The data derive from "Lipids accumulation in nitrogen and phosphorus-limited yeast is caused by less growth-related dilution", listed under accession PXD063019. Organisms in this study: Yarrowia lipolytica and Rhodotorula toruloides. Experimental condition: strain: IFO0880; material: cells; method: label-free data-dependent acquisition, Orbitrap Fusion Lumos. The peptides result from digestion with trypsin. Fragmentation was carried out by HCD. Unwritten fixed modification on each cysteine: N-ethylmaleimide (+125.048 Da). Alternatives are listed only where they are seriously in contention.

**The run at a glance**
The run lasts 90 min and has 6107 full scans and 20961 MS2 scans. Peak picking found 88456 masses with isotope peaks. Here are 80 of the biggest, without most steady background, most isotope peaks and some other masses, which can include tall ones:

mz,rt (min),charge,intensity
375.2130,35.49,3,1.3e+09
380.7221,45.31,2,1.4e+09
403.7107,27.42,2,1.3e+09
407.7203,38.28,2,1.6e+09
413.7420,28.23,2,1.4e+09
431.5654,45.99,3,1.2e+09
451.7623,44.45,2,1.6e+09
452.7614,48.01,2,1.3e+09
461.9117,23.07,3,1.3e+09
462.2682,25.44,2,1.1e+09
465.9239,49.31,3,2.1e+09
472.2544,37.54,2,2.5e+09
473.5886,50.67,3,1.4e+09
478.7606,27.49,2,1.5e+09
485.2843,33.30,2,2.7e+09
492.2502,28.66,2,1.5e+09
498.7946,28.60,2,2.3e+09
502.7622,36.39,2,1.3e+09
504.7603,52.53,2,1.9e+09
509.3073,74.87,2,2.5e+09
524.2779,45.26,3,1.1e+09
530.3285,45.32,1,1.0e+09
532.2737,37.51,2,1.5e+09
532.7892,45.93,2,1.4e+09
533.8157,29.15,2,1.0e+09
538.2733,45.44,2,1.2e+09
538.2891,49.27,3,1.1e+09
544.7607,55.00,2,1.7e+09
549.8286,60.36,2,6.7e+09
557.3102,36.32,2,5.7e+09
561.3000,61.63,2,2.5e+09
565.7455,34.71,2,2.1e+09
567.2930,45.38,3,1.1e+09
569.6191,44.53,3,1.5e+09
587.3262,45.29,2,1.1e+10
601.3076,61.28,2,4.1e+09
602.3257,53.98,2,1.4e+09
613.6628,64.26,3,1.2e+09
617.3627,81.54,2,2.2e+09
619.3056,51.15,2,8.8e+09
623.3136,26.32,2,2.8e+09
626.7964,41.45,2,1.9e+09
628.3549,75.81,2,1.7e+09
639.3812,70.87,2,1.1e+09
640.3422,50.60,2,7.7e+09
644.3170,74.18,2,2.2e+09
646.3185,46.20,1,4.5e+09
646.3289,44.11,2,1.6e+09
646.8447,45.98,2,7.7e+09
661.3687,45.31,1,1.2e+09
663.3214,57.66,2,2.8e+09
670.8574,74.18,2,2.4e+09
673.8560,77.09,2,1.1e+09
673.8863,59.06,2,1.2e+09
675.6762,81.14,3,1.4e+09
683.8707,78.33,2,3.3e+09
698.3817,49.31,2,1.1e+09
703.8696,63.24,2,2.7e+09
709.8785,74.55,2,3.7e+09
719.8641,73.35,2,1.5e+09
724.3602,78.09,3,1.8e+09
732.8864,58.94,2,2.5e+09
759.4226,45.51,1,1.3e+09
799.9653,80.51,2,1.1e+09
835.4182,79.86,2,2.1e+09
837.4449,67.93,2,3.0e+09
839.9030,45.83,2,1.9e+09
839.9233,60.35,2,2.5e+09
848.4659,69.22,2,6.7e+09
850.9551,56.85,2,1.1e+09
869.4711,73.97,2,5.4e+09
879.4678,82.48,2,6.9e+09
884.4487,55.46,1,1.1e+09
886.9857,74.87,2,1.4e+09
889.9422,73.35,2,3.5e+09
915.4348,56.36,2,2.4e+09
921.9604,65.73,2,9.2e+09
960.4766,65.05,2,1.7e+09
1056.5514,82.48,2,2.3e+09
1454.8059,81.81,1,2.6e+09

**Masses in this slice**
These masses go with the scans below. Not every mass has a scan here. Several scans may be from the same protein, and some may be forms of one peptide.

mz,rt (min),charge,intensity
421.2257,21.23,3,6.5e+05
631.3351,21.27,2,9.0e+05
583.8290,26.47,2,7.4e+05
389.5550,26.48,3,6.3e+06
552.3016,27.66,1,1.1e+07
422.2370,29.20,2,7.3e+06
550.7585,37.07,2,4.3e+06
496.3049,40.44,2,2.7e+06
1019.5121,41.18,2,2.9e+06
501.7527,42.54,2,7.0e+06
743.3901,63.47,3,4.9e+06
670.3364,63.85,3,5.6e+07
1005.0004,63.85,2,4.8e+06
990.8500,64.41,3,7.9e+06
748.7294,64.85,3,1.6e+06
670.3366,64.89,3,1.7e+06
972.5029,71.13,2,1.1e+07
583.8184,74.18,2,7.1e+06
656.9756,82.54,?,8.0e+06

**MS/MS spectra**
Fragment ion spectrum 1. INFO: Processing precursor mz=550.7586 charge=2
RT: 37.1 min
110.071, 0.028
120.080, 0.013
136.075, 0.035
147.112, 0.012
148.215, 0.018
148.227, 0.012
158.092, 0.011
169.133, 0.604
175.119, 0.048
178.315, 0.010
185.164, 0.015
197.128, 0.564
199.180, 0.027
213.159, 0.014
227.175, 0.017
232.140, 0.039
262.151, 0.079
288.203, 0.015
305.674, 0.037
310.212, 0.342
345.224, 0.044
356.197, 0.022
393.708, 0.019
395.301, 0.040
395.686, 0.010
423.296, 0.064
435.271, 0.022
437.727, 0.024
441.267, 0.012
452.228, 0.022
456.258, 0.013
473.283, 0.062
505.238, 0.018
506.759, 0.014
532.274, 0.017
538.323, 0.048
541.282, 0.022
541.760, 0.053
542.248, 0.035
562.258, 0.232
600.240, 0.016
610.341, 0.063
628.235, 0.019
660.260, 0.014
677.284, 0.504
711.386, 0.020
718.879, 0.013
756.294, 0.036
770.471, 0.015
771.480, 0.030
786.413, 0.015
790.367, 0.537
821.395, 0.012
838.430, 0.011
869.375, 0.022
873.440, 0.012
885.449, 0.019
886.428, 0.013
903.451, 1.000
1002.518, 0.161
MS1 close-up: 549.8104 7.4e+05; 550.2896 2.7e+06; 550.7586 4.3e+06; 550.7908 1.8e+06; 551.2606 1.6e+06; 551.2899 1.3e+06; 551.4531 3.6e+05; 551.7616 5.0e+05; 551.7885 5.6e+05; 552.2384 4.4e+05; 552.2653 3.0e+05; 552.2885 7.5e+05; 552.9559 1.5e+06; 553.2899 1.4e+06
Assigned peaks: no assignments
Sequence: not identified

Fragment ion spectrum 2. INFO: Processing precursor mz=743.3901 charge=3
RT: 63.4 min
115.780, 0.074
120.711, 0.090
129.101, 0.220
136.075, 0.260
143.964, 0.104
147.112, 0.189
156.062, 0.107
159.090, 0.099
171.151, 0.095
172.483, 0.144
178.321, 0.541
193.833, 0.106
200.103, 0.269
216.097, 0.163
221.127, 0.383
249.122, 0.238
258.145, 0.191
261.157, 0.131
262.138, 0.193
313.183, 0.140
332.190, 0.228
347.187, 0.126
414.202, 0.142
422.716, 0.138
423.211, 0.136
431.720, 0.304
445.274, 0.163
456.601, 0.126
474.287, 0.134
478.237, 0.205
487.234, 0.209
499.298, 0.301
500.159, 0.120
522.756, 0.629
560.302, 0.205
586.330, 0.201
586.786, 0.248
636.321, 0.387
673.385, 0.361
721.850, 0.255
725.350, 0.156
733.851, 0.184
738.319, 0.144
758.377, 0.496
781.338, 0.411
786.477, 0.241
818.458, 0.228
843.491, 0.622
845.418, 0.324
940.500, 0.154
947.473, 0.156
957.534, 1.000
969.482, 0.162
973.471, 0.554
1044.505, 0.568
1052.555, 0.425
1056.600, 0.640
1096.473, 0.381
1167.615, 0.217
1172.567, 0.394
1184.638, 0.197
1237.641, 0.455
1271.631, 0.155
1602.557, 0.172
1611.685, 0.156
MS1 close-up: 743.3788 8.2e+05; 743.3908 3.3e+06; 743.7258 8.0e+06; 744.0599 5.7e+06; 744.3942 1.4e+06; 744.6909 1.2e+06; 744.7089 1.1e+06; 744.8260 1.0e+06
Assigned peaks: 147.11 y(1), 261.16 y(2), 332.19 y(3), 445.27 y(4), 560.30 y(5), 673.39 y(6), 786.48 y(7), 843.49 y(8), 957.53 y(9), 1056.60 y(10), 499.30 b(4), 586.33 b(5), 758.38 b(7), 845.42 b(8), 423.21 b(8)^2, 973.47 b(9), 487.23 b(9)^2, 1044.51 b(10), 522.76 b(10)^2, 1172.57 b(11), 586.79 b(11)^2, 1271.63 b(12), 636.32 b(12)^2, 721.85 b(14)^2, 129.10 y(1)-H2O, 940.50 y(9)-NH3, 414.20 b(8)-H2O^2, 478.24 b(9)-H2O^2, 200.10 int QA, 216.10 int SQ, 258.15 int LSG
Sequence: RQTLSGDSQAQVNGLLDLANK, 0.99

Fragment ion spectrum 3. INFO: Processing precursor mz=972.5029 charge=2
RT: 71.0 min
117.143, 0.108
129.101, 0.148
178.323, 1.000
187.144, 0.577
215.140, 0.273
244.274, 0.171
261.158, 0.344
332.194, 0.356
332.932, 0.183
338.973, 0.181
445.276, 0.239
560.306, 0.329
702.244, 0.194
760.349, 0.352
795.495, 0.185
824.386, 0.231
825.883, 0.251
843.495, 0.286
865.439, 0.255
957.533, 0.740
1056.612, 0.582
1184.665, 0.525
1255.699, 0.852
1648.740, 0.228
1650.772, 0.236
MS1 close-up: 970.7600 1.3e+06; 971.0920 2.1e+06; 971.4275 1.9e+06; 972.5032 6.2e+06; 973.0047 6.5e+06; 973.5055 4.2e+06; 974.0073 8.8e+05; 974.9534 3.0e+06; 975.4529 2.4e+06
Relative to scan 2, this peptide measures about 284.16 Da lighter. Shared peaks include that scan's y(2), y(3), y(4), y(5), y(8), y(9) and y(10). Shifted by that mass: scan 2's b(4) to 215.14 (b(2) here), b(10) to 760.35 (b(8) here).
Assigned peaks: 261.16 y(2), 332.19 y(3), 445.28 y(4), 560.31 y(5), 843.50 y(8), 957.53 y(9), 1056.61 y(10), 1184.67 y(11), 1255.70 y(12), 865.44 y(17)^2, 215.14 b(2), 760.35 b(8), 129.10 y(1)-H2O, 187.14 a(2)
Sequence: TLSGDSQAQVNGLLDLANK, 0.99

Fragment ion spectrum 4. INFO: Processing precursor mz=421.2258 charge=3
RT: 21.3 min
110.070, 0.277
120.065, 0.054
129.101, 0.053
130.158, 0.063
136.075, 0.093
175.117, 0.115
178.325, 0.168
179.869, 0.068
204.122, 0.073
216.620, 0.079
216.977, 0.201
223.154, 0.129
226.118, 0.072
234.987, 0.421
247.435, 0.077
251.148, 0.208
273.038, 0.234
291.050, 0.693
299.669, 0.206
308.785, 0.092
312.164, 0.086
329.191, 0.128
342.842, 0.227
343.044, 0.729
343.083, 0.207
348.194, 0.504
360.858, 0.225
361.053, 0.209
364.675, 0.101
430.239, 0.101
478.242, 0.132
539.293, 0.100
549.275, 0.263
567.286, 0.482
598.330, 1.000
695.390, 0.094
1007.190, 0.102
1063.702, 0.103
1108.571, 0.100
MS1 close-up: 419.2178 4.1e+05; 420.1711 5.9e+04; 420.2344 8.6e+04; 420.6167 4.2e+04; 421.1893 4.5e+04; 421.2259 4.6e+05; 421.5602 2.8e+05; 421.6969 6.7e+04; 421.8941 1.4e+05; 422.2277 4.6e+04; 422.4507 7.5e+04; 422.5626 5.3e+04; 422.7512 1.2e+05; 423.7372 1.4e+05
Assigned peaks: 175.12 y(1), 329.19 y(3), 430.24 y(4), 598.33 y(6), 299.67 y(6)^2, 695.39 y(7), 348.19 y(7)^2, 251.15 b(2), 567.29 b(6), 312.16 y(3)-NH3, 478.24 b(5)-H2O, 549.28 b(6)-H2O, 223.15 a(2), 539.29 a(6), 110.07 immonium H
Sequence: HLASSAPPATPGR, 0.99

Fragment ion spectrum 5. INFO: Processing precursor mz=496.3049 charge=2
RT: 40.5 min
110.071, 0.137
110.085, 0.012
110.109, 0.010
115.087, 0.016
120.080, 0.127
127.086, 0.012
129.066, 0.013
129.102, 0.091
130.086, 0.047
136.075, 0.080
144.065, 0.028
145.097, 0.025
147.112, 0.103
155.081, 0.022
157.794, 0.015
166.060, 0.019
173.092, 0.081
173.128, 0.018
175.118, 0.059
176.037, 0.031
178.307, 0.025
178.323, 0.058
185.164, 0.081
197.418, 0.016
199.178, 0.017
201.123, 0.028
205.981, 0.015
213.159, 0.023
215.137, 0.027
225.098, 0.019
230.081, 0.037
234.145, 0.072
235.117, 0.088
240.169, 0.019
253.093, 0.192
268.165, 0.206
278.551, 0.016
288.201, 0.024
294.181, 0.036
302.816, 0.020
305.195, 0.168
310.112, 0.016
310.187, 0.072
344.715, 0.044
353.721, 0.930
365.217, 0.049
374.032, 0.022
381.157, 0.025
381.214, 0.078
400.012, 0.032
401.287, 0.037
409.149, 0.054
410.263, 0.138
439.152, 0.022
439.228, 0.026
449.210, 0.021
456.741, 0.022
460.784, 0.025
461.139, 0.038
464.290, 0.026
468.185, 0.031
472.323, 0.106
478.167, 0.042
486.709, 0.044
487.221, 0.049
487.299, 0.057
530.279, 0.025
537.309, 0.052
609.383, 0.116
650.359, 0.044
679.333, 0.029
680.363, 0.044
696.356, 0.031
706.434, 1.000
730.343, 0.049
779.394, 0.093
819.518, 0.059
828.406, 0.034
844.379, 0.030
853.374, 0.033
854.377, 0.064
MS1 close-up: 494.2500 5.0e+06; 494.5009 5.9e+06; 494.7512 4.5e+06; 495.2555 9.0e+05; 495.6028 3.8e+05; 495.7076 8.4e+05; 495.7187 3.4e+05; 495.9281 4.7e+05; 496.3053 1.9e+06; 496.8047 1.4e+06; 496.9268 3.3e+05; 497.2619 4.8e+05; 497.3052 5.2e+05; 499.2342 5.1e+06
Assigned peaks: 175.12 y(1), 288.20 y(2), 401.29 y(3), 472.32 y(4), 609.38 y(5), 305.20 y(5)^2, 706.43 y(6), 353.72 y(6)^2, 819.52 y(7), 410.26 y(7)^2, 460.78 y(8)^2, 173.09 b(2), 155.08 b(2)-H2O, 268.17 b(3)-H2O, 365.22 b(4)-H2O, 145.10 a(2), 487.30 p-H2O^2, 215.14 int TI, 235.12 int PH, 110.07 immonium H
Sequence: ATIPHAILR, 0.99

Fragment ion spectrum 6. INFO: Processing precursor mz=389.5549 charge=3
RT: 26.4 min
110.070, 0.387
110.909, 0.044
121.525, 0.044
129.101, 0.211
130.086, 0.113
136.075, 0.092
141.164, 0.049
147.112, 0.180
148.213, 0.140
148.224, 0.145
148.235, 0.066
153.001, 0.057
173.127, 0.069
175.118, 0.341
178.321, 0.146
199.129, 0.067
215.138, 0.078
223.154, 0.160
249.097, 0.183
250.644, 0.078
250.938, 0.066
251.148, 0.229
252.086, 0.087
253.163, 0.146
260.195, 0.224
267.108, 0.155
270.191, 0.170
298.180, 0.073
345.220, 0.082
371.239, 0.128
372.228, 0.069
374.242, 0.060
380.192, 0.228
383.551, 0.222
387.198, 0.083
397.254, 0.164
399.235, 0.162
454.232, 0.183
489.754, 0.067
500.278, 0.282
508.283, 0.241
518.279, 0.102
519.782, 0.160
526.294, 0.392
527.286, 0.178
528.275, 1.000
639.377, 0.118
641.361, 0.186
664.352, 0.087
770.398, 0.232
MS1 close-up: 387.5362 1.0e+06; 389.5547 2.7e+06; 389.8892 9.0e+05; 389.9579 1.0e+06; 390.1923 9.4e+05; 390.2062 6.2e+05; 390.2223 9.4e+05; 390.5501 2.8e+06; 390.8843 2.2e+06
Assigned peaks: 147.11 y(1), 260.20 y(2), 397.25 y(3), 199.13 y(3)^2, 526.29 y(4), 639.38 y(5), 527.29 y(8)^2, 270.19 b(2), 399.24 b(3), 528.28 b(4), 641.36 b(5), 770.40 b(6), 454.23 b(7)^2, 129.10 y(1)-H2O, 130.09 y(1)-NH3, 508.28 y(4)-H2O, 518.28 y(8)-H2O^2, 253.16 b(2)-NH3, 371.24 a(3), 500.28 a(4), 383.55 p-H2O^3, 223.15 int HL-CO, 249.10 int EH-H2O, 251.15 int HL, 267.11 int EH, 380.19 int IEH, 110.07 immonium H
Sequence: LREEIEHLK, 0.99

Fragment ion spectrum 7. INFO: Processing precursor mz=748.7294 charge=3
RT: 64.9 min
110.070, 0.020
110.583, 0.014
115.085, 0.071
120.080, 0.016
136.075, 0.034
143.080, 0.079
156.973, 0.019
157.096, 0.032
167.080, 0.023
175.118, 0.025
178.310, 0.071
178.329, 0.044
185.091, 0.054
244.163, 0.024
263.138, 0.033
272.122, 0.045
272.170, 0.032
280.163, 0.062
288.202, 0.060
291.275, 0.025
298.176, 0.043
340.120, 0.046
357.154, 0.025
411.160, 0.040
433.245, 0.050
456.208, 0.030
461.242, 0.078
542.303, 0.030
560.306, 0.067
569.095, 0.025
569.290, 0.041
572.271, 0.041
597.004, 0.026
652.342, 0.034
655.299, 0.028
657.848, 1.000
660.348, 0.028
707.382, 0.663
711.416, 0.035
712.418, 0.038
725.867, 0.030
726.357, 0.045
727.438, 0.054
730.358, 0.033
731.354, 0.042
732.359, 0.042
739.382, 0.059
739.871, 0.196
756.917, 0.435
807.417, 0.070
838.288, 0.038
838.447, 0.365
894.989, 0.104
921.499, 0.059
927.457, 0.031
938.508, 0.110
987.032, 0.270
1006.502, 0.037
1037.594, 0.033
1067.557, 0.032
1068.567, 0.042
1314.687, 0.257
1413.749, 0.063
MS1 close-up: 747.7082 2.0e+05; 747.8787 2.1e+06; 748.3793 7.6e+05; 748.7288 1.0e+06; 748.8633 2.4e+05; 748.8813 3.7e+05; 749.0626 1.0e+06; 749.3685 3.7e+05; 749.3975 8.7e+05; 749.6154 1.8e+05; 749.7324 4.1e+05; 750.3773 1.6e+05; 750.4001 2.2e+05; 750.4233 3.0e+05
Assigned peaks: 175.12 y(1), 272.17 y(2), 727.44 y(7), 1314.69 y(12), 657.85 y(12)^2, 1413.75 y(13), 707.38 y(13)^2, 756.92 y(14)^2, 838.45 y(15)^2, 894.99 y(16)^2, 938.51 y(17)^2, 987.03 y(18)^2, 143.08 b(2), 272.12 b(3), 456.21 b(5), 569.29 b(6), 732.36 b(7), 115.09 a(2), 157.10 int PS-CO, 167.08 int PS-H2O, 185.09 int PS, 263.14 int YV, 280.16 int PSL-H2O, 298.18 int PSL, 411.16 int AEH(ox)G, 560.31 int PSLYV, 110.07 immonium H, 136.08 immonium Y
Sequence: AAEPSLYVVPHAEH(ox)GAILTPR, 0.35; or AAEPSLYVVPH(ox)AEHGAILTPR, 0.30; or AAEPSLYVVP(ox)HAEHGAILTPR, 0.05; or something unlisted, 0.30
The doubt is over which residue is modified.

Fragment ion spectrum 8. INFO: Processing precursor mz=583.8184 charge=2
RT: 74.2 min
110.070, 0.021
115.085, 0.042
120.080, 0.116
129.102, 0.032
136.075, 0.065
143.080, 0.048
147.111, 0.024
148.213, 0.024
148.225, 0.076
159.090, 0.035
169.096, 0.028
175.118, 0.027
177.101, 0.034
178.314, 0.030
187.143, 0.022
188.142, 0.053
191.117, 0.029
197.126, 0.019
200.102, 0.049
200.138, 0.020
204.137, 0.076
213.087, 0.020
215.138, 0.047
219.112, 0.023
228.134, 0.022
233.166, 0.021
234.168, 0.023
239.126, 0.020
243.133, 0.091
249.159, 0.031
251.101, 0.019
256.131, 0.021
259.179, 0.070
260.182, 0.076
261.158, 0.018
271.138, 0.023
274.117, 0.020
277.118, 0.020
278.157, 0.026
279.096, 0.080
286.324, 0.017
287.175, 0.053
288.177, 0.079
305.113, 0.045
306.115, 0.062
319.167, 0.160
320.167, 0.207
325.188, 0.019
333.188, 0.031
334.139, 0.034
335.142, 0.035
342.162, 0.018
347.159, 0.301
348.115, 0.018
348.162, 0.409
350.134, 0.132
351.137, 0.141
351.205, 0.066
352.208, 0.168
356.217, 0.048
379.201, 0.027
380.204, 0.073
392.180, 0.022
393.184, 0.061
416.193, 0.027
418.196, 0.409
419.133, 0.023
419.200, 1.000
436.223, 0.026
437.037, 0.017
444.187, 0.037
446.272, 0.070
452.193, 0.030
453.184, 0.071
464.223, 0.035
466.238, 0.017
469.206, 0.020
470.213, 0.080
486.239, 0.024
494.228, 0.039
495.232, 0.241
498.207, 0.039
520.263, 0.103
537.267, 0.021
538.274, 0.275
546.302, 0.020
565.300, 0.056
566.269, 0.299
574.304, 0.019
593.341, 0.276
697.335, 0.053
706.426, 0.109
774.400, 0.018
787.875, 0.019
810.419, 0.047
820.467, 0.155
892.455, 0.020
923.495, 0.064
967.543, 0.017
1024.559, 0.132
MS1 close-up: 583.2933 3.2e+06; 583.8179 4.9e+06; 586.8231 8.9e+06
Assigned peaks: 175.12 y(1), 333.19 y(3), 446.27 y(4), 593.34 y(5), 706.43 y(6), 820.47 y(7), 967.54 y(8), 1024.56 y(9), 143.08 b(2), 200.10 b(3), 574.30 b(6), 444.19 b(5)-NH3, 115.09 a(2), 546.30 a(6), 120.08 immonium F
Sequence: AAGFNIFLASR, 0.90

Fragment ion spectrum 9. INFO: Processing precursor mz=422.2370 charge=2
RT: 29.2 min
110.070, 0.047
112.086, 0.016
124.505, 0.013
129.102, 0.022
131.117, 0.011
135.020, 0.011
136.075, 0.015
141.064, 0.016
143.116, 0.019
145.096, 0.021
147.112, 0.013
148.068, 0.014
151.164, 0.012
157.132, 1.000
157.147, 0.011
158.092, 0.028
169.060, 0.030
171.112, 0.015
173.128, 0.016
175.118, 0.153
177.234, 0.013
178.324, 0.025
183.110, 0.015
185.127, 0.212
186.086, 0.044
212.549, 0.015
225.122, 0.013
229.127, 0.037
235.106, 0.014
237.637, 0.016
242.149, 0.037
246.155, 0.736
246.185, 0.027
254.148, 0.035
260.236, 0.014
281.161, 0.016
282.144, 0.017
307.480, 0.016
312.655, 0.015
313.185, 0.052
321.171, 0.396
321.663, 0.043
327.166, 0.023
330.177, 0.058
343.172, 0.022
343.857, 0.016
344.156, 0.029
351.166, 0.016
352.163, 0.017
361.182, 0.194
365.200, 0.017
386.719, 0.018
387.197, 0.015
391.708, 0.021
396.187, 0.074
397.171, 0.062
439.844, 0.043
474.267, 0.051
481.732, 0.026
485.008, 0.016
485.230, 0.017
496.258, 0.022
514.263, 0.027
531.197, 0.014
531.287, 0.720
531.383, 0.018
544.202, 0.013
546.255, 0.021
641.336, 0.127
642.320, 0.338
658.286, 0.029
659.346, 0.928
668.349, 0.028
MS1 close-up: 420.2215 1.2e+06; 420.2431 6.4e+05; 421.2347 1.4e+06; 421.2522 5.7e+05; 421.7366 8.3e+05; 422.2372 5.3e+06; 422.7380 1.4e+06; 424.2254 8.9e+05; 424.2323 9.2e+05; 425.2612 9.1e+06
Assigned peaks: 175.12 y(1), 246.16 y(2), 361.18 y(3), 474.27 y(4), 237.64 y(4)^2, 531.29 y(5), 659.35 y(6), 330.18 y(6)^2, 386.72 y(7)^2, 185.13 b(2), 313.19 b(3), 158.09 y(1)-NH3, 229.13 y(2)-NH3, 343.17 y(3)-H2O, 344.16 y(3)-NH3, 514.26 y(5)-NH3, 641.34 y(6)-H2O, 642.32 y(6)-NH3, 321.17 y(6)-H2O^2, 321.66 y(6)-NH3^2, 157.13 a(2), 143.12 int GL-CO, 171.11 int GL, 186.09 int QG, 242.15 int IQ, 112.09 immonium R-NH3
Sequence: AIQGLDAR, 0.99

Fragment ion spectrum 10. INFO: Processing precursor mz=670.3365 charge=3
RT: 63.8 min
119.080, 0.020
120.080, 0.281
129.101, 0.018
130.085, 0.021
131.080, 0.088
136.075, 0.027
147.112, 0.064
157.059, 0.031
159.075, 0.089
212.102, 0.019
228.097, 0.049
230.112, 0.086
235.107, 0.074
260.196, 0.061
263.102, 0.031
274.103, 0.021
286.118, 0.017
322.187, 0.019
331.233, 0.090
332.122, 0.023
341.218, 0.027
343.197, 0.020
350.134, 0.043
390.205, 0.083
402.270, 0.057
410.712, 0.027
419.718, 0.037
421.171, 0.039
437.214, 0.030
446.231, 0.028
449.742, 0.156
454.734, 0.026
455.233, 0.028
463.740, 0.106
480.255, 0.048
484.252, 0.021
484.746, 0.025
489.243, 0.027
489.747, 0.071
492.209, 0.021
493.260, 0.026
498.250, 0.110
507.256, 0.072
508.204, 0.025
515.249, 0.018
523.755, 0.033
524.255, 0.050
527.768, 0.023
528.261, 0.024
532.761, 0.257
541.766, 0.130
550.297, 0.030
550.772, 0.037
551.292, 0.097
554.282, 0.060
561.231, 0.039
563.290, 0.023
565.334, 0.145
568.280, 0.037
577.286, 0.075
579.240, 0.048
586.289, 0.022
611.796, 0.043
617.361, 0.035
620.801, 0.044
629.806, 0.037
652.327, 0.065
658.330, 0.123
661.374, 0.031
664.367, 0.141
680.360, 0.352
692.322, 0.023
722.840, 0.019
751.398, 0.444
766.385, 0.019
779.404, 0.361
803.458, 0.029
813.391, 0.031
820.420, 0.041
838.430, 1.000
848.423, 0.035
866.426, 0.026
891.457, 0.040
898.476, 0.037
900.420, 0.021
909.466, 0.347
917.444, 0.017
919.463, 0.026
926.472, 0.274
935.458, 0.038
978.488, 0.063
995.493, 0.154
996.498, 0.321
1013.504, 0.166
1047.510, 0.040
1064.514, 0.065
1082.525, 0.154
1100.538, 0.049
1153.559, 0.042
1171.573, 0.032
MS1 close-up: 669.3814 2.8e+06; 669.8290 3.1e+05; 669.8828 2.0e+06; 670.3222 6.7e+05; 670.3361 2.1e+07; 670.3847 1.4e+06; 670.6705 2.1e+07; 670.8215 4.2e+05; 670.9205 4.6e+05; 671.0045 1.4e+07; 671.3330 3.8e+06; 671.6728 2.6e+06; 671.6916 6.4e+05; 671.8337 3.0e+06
Assigned peaks: 147.11 y(1), 260.20 y(2), 331.23 y(3), 402.27 y(4), 565.33 y(5), 680.36 y(6), 751.40 y(7), 838.43 y(8), 419.72 y(8)^2, 909.47 y(9), 455.23 y(9)^2, 996.50 y(10), 230.11 b(2), 343.20 b(3), 480.26 b(4), 551.29 b(5), 779.40 b(7), 390.21 b(7)^2, 926.47 b(8), 463.74 b(8)^2, 1013.50 b(9), 507.26 b(9)^2, 1100.54 b(10), 550.77 b(10)^2, 1171.57 b(11), 586.29 b(11)^2, 629.81 b(12)^2, 722.84 b(14)^2, 129.10 y(1)-H2O, 130.09 y(1)-NH3, 820.42 y(8)-H2O, 410.71 y(8)-H2O^2, 891.46 y(9)-H2O, 446.23 y(9)-H2O^2, 978.49 y(10)-H2O, 489.75 y(10)-H2O^2, 212.10 b(2)-H2O, 454.73 b(8)-H2O^2, 995.49 b(9)-H2O, 498.25 b(9)-H2O^2, 1082.53 b(10)-H2O, 541.77 b(10)-H2O^2, 1153.56 b(11)-H2O, 577.29 b(11)-H2O^2, 620.80 b(12)-H2O^2, 898.48 a(8), 131.08 int SA-CO, 159.08 int SA, 235.11 int FS, 263.10 int DF, 274.10 int SAD, 322.19 int IHA, 332.12 int DFS-H2O, 350.13 int DFS, 421.17 int ADYA, 437.21 int HAID, 120.08 immonium F, 136.08 immonium Y
Sequence: TQIHAIDFSSASADYAALK, 0.99

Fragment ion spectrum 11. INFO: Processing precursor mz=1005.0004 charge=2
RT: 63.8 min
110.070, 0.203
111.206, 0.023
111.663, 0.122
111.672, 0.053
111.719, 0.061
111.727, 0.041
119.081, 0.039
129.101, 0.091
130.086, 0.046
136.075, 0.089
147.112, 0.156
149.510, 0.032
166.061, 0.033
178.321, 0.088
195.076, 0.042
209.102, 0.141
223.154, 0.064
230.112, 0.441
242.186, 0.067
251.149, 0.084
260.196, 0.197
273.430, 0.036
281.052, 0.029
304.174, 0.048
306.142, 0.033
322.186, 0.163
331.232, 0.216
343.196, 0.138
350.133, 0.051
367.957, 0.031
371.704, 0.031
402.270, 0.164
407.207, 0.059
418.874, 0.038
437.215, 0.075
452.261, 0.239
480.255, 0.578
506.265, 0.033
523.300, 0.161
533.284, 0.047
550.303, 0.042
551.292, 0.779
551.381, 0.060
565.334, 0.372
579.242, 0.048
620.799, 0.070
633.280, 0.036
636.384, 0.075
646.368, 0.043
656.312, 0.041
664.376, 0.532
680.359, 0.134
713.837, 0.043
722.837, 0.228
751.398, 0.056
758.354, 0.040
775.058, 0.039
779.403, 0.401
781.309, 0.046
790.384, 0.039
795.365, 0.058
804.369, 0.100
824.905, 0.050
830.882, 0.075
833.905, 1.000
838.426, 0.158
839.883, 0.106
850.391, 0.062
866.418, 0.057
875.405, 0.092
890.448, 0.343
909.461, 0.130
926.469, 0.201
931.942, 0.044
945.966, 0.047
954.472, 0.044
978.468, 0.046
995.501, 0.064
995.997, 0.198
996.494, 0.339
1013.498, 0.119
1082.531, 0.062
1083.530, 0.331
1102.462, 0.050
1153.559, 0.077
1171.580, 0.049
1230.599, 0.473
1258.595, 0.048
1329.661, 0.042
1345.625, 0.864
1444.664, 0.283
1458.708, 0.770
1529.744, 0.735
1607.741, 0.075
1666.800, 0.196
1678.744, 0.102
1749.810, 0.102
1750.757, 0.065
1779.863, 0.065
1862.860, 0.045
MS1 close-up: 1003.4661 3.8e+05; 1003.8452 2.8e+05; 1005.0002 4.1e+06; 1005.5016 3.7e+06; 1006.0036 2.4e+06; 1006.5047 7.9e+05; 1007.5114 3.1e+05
Same neutral mass as scan 10, at another charge and at about the same time. Recurring here: that scan's y(3), y(4), y(5), y(6), y(7), y(8), y(9) and y(10).
Assigned peaks: 147.11 y(1), 260.20 y(2), 331.23 y(3), 402.27 y(4), 565.33 y(5), 680.36 y(6), 751.40 y(7), 838.43 y(8), 909.46 y(9), 996.49 y(10), 1083.53 y(11), 1230.60 y(12), 1345.63 y(13), 1458.71 y(14), 1529.74 y(15), 1666.80 y(16), 833.91 y(16)^2, 890.45 y(17)^2, 954.47 y(18)^2, 230.11 b(2), 343.20 b(3), 480.26 b(4), 551.29 b(5), 664.38 b(6), 779.40 b(7), 926.47 b(8), 1013.50 b(9), 1171.58 b(11), 1258.60 b(12), 1444.66 b(14), 722.84 b(14)^2, 1607.74 b(15), 804.37 b(15)^2, 839.88 b(16)^2, 1749.81 b(17), 875.41 b(17)^2, 931.94 b(18)^2, 129.10 y(1)-H2O, 130.09 y(1)-NH3, 242.19 y(2)-H2O, 824.91 y(16)-H2O^2, 945.97 y(18)-NH3^2, 533.28 b(5)-H2O, 646.37 b(6)-H2O, 995.50 b(9)-H2O, 1082.53 b(10)-H2O, 1153.56 b(11)-H2O, 620.80 b(12)-H2O^2, 656.31 b(13)-H2O^2, 713.84 b(14)-H2O^2, 795.37 b(15)-H2O^2, 830.88 b(16)-H2O^2, 452.26 a(4), 523.30 a(5), 636.38 a(6), 996.00 p-H2O^2, 209.10 int HA, 223.15 int IH-CO, 251.15 int IH, 306.14 int YAA, 322.19 int IHA, 350.13 int DFS, 437.22 int HAID, 110.07 immonium H, 136.08 immonium Y
Sequence: TQIHAIDFSSASADYAALK, 0.99

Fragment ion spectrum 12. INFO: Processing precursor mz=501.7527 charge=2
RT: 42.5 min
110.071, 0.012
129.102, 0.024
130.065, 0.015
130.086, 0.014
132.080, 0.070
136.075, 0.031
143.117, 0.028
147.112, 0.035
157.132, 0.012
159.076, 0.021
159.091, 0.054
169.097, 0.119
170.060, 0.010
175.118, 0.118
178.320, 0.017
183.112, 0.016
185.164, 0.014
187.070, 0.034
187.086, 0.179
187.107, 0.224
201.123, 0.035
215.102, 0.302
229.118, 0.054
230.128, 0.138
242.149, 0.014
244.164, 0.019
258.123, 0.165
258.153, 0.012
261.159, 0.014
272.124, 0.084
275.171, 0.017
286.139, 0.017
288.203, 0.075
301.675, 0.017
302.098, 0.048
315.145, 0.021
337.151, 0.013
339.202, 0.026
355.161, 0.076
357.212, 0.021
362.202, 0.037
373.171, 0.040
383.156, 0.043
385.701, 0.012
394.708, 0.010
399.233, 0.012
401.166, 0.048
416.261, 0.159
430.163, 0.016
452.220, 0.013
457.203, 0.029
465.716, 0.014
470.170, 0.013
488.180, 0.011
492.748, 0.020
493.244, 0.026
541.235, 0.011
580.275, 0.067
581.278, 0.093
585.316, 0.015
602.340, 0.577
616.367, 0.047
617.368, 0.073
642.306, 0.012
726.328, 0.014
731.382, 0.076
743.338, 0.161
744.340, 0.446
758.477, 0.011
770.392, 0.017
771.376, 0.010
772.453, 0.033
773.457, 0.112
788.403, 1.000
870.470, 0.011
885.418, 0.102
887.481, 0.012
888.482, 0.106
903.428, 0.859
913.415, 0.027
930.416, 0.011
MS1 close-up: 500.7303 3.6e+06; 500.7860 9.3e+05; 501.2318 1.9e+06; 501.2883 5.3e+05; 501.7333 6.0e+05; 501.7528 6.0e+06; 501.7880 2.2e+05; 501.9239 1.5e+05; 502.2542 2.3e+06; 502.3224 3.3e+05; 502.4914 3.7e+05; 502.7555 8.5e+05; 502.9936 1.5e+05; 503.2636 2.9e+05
Assigned peaks: 175.12 y(1), 288.20 y(2), 416.26 y(3), 602.34 y(4), 301.68 y(4)^2, 731.38 y(5), 788.40 y(6), 394.71 y(6)^2, 903.43 y(7), 452.22 y(7)^2, 215.10 b(2), 272.12 b(3), 401.17 b(4), 399.23 y(3)-NH3, 585.32 y(4)-NH3, 770.39 y(6)-H2O, 771.38 y(6)-NH3, 385.70 y(6)-H2O^2, 885.42 y(7)-H2O, 383.16 b(4)-H2O, 187.11 a(2), 373.17 a(4), 492.75 p-H2O^2, 493.24 p-NH3^2, 159.08 int GE-CO, 187.07 int GE, 242.15 int QI, 302.10 int DGE, 315.15 int WQ, 488.18 int DGEW, 159.09 immonium W
Sequence: VDGEWQIR, 0.99

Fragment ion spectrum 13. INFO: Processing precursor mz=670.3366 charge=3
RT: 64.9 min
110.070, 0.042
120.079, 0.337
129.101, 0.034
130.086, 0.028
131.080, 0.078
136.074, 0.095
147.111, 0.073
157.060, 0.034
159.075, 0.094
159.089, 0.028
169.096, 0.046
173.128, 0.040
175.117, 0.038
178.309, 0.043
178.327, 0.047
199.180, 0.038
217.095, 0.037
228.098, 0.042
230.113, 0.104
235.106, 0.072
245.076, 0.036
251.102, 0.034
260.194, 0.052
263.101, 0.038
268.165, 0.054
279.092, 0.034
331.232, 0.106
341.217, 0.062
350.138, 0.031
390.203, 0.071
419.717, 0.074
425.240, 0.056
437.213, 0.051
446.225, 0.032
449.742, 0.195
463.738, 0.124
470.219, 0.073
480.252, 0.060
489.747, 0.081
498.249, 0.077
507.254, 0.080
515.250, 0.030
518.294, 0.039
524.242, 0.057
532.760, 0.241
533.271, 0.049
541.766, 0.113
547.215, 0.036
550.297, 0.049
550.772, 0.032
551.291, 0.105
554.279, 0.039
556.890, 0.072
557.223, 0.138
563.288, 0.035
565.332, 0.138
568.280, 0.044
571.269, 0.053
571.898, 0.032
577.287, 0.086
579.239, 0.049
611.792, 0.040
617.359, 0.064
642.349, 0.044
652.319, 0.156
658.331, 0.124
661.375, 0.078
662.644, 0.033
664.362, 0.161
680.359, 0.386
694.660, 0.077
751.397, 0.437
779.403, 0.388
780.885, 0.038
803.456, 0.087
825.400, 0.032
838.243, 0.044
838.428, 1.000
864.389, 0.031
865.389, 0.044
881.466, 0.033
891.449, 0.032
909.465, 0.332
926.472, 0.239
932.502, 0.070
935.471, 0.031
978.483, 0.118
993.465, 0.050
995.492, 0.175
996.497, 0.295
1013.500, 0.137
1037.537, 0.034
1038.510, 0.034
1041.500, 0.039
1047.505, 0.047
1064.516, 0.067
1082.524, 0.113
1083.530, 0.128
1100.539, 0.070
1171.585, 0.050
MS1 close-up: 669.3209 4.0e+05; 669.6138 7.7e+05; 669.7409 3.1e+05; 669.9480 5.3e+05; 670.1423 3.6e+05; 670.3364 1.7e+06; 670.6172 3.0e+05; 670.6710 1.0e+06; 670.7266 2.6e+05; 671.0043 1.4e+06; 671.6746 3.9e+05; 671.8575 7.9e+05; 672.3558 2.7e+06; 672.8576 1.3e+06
Same precursor as scan 10. Recurring here: scan 10's y(3), y(5), y(6), y(7), y(8), y(8)^2, y(9) and y(10).
Assigned peaks: 147.11 y(1), 260.19 y(2), 331.23 y(3), 565.33 y(5), 680.36 y(6), 751.40 y(7), 838.43 y(8), 419.72 y(8)^2, 909.47 y(9), 996.50 y(10), 1083.53 y(11), 230.11 b(2), 480.25 b(4), 551.29 b(5), 779.40 b(7), 390.20 b(7)^2, 926.47 b(8), 463.74 b(8)^2, 1013.50 b(9), 507.25 b(9)^2, 1100.54 b(10), 550.77 b(10)^2, 129.10 y(1)-H2O, 130.09 y(1)-NH3, 891.45 y(9)-H2O, 978.48 y(10)-H2O, 489.75 y(10)-H2O^2, 825.40 y(16)-NH3^2, 995.49 b(9)-H2O, 498.25 b(9)-H2O^2, 1082.52 b(10)-H2O, 541.77 b(10)-H2O^2, 577.29 b(11)-H2O^2, 131.08 int SA-CO, 159.08 int SA, 217.10 int FS-H2O, 235.11 int FS, 263.10 int DF, 437.21 int HAID, 110.07 immonium H, 120.08 immonium F, 136.07 immonium Y
Sequence: TQIHAIDFSSASADYAALK, 0.99

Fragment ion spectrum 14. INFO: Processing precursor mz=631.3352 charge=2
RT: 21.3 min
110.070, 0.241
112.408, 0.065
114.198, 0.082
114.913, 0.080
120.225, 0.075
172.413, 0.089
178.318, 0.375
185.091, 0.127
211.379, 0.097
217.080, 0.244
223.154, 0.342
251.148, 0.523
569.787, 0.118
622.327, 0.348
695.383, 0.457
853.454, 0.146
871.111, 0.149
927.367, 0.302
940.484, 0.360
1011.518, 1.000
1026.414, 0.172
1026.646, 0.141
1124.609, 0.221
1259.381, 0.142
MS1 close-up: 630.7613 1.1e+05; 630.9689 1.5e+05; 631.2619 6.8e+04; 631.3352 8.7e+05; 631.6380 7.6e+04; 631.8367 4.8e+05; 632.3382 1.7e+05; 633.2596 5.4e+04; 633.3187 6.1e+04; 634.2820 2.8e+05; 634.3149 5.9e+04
Assigned peaks: 695.38 y(7), 853.45 y(9), 940.48 y(10), 1011.52 y(11), 1124.61 y(12), 251.15 b(2), 223.15 a(2), 622.33 p-H2O^2, 110.07 immonium H
Sequence: HLASSAPPATPGR, 0.90

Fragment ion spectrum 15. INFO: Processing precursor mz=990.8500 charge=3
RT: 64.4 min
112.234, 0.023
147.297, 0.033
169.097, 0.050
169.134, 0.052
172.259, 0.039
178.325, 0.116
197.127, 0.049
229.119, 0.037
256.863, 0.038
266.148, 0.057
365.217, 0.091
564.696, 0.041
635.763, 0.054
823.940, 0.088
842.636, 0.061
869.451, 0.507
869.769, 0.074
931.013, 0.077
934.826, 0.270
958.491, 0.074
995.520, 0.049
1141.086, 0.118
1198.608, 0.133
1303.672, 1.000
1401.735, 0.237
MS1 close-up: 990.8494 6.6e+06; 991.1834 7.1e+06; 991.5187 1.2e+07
Assigned peaks: 823.94 y(17)^2, 931.01 y(19)^2, 995.52 y(20)^2, 1141.09 y(22)^2, 1198.61 y(23)^2, 1303.67 y(25)^2, 1401.74 y(27)^2, 934.83 y(27)^3, 169.10 b(2), 266.15 b(3), 365.22 b(4), 169.13 int PV-CO, 197.13 int PV, 229.12 int LD
Sequence: PAPVPLDQYETLGPRPGQPGQTALPSAGR, 0.90

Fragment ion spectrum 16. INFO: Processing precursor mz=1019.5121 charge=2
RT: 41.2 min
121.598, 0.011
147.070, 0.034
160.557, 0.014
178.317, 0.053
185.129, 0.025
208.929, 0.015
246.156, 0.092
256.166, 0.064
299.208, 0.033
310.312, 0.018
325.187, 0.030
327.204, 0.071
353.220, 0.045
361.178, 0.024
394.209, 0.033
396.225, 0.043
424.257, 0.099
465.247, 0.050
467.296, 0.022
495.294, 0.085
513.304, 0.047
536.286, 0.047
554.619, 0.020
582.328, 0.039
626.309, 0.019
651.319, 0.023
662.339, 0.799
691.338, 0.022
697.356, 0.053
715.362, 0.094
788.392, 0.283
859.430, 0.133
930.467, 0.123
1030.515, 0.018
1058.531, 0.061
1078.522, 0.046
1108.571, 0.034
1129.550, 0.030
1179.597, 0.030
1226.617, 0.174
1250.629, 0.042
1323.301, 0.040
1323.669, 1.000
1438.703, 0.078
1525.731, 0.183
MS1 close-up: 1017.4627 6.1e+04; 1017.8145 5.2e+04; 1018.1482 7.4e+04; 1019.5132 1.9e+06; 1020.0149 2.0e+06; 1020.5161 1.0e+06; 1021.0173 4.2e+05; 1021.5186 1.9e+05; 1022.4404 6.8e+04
Assigned peaks: 246.16 y(2), 361.18 y(3), 691.34 y(7), 788.39 y(8), 859.43 y(9), 930.47 y(10), 1058.53 y(11), 1129.55 y(12), 1226.62 y(13), 1323.67 y(14), 662.34 y(14)^2, 1438.70 y(15), 1525.73 y(16), 185.13 b(2), 256.17 b(3), 327.20 b(4), 513.30 b(6), 715.36 b(8), 1108.57 b(12), 1179.60 b(13), 1250.63 b(14), 396.23 b(5)-H2O, 495.29 b(6)-H2O, 582.33 b(7)-H2O, 697.36 b(8)-H2O, 299.21 a(4), 394.21 int PPAQ, 465.25 int PPAQA, 536.29 int PPAQAA
Sequence: LAAASVSDPPAQAAPSAATDAR, 0.99

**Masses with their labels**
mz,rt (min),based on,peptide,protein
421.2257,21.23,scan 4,HLASSAPPATPGR,Cell wall surface anchored protein (A0A2S9ZZ42)
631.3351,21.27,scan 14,HLASSAPPATPGR,Cell wall surface anchored protein (A0A2S9ZZ42)
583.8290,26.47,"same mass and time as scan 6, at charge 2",LREEIEHLK,Cell wall surface anchored protein (A0A2S9ZZ42)
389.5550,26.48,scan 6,LREEIEHLK,Cell wall surface anchored protein (A0A2S9ZZ42)
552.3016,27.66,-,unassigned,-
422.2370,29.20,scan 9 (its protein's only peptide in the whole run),AIQGLDAR,Proteophosphoglycan 5 (A0A2T0AAE3) (rests on one peptide)
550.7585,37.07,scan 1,unassigned,-
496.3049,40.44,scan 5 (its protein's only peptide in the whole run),ATIPHAILR,Glutamine amidotransferase type-2 domain-containing protein (A0A2T0AHY6) (rests on one peptide)
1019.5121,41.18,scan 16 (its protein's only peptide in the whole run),LAAASVSDPPAQAAPSAATDAR,Serine/threonine-protein kinase (A0A0K3C6A6) (rests on one peptide)
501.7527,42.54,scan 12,VDGEWQIR,Protoporphyrinogen oxidase (A0A0K3CRD9)
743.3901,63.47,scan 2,RQTLSGDSQAQVNGLLDLANK,Uncharacterized protein (A0A2T0AFP5)
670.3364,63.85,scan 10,TQIHAIDFSSASADYAALK,Very-long-chain 3-oxoacyl-CoA reductase (A0A2T0A433)
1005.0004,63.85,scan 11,TQIHAIDFSSASADYAALK,Very-long-chain 3-oxoacyl-CoA reductase (A0A2T0A433)
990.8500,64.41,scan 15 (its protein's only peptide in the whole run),PAPVPLDQYETLGPRPGQPGQTALPSAGR,START domain-containing protein (A0A2T0AFL1) (rests on one peptide)
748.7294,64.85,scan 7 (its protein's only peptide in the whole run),AAEPSLYVVPHAEH(ox)GAILTPR (only a guess),"Proteophosphoglycan ppg4 (A0A0K3CKI1), if the peptide is right (rests on one peptide)"
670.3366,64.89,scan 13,TQIHAIDFSSASADYAALK,Very-long-chain 3-oxoacyl-CoA reductase (A0A2T0A433)
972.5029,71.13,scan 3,TLSGDSQAQVNGLLDLANK,Uncharacterized protein (A0A2T0AFP5)
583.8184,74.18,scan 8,AAGFNIFLASR,Very-long-chain 3-oxoacyl-CoA reductase (A0A2T0A433)
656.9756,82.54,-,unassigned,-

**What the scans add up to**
- Scans 2 and 3: 2 peptides of Uncharacterized protein (AAT19DRAFT_12222, A0A2T0AFP5). These scans cover residues 28-48 of its 240 residues.
- Scans 4, 6 and 14: 2 peptides of Cell wall surface anchored protein (AAT19DRAFT_10562, A0A2S9ZZ42). These scans cover residues 790-802 and 1046-1054 of its 1504 residues.
- Scans 8, 10, 11 and 13: 2 peptides of Very-long-chain 3-oxoacyl-CoA reductase (AAT19DRAFT_16695, A0A2T0A433). These scans cover residues 91-101 and 122-140 of its 347 residues.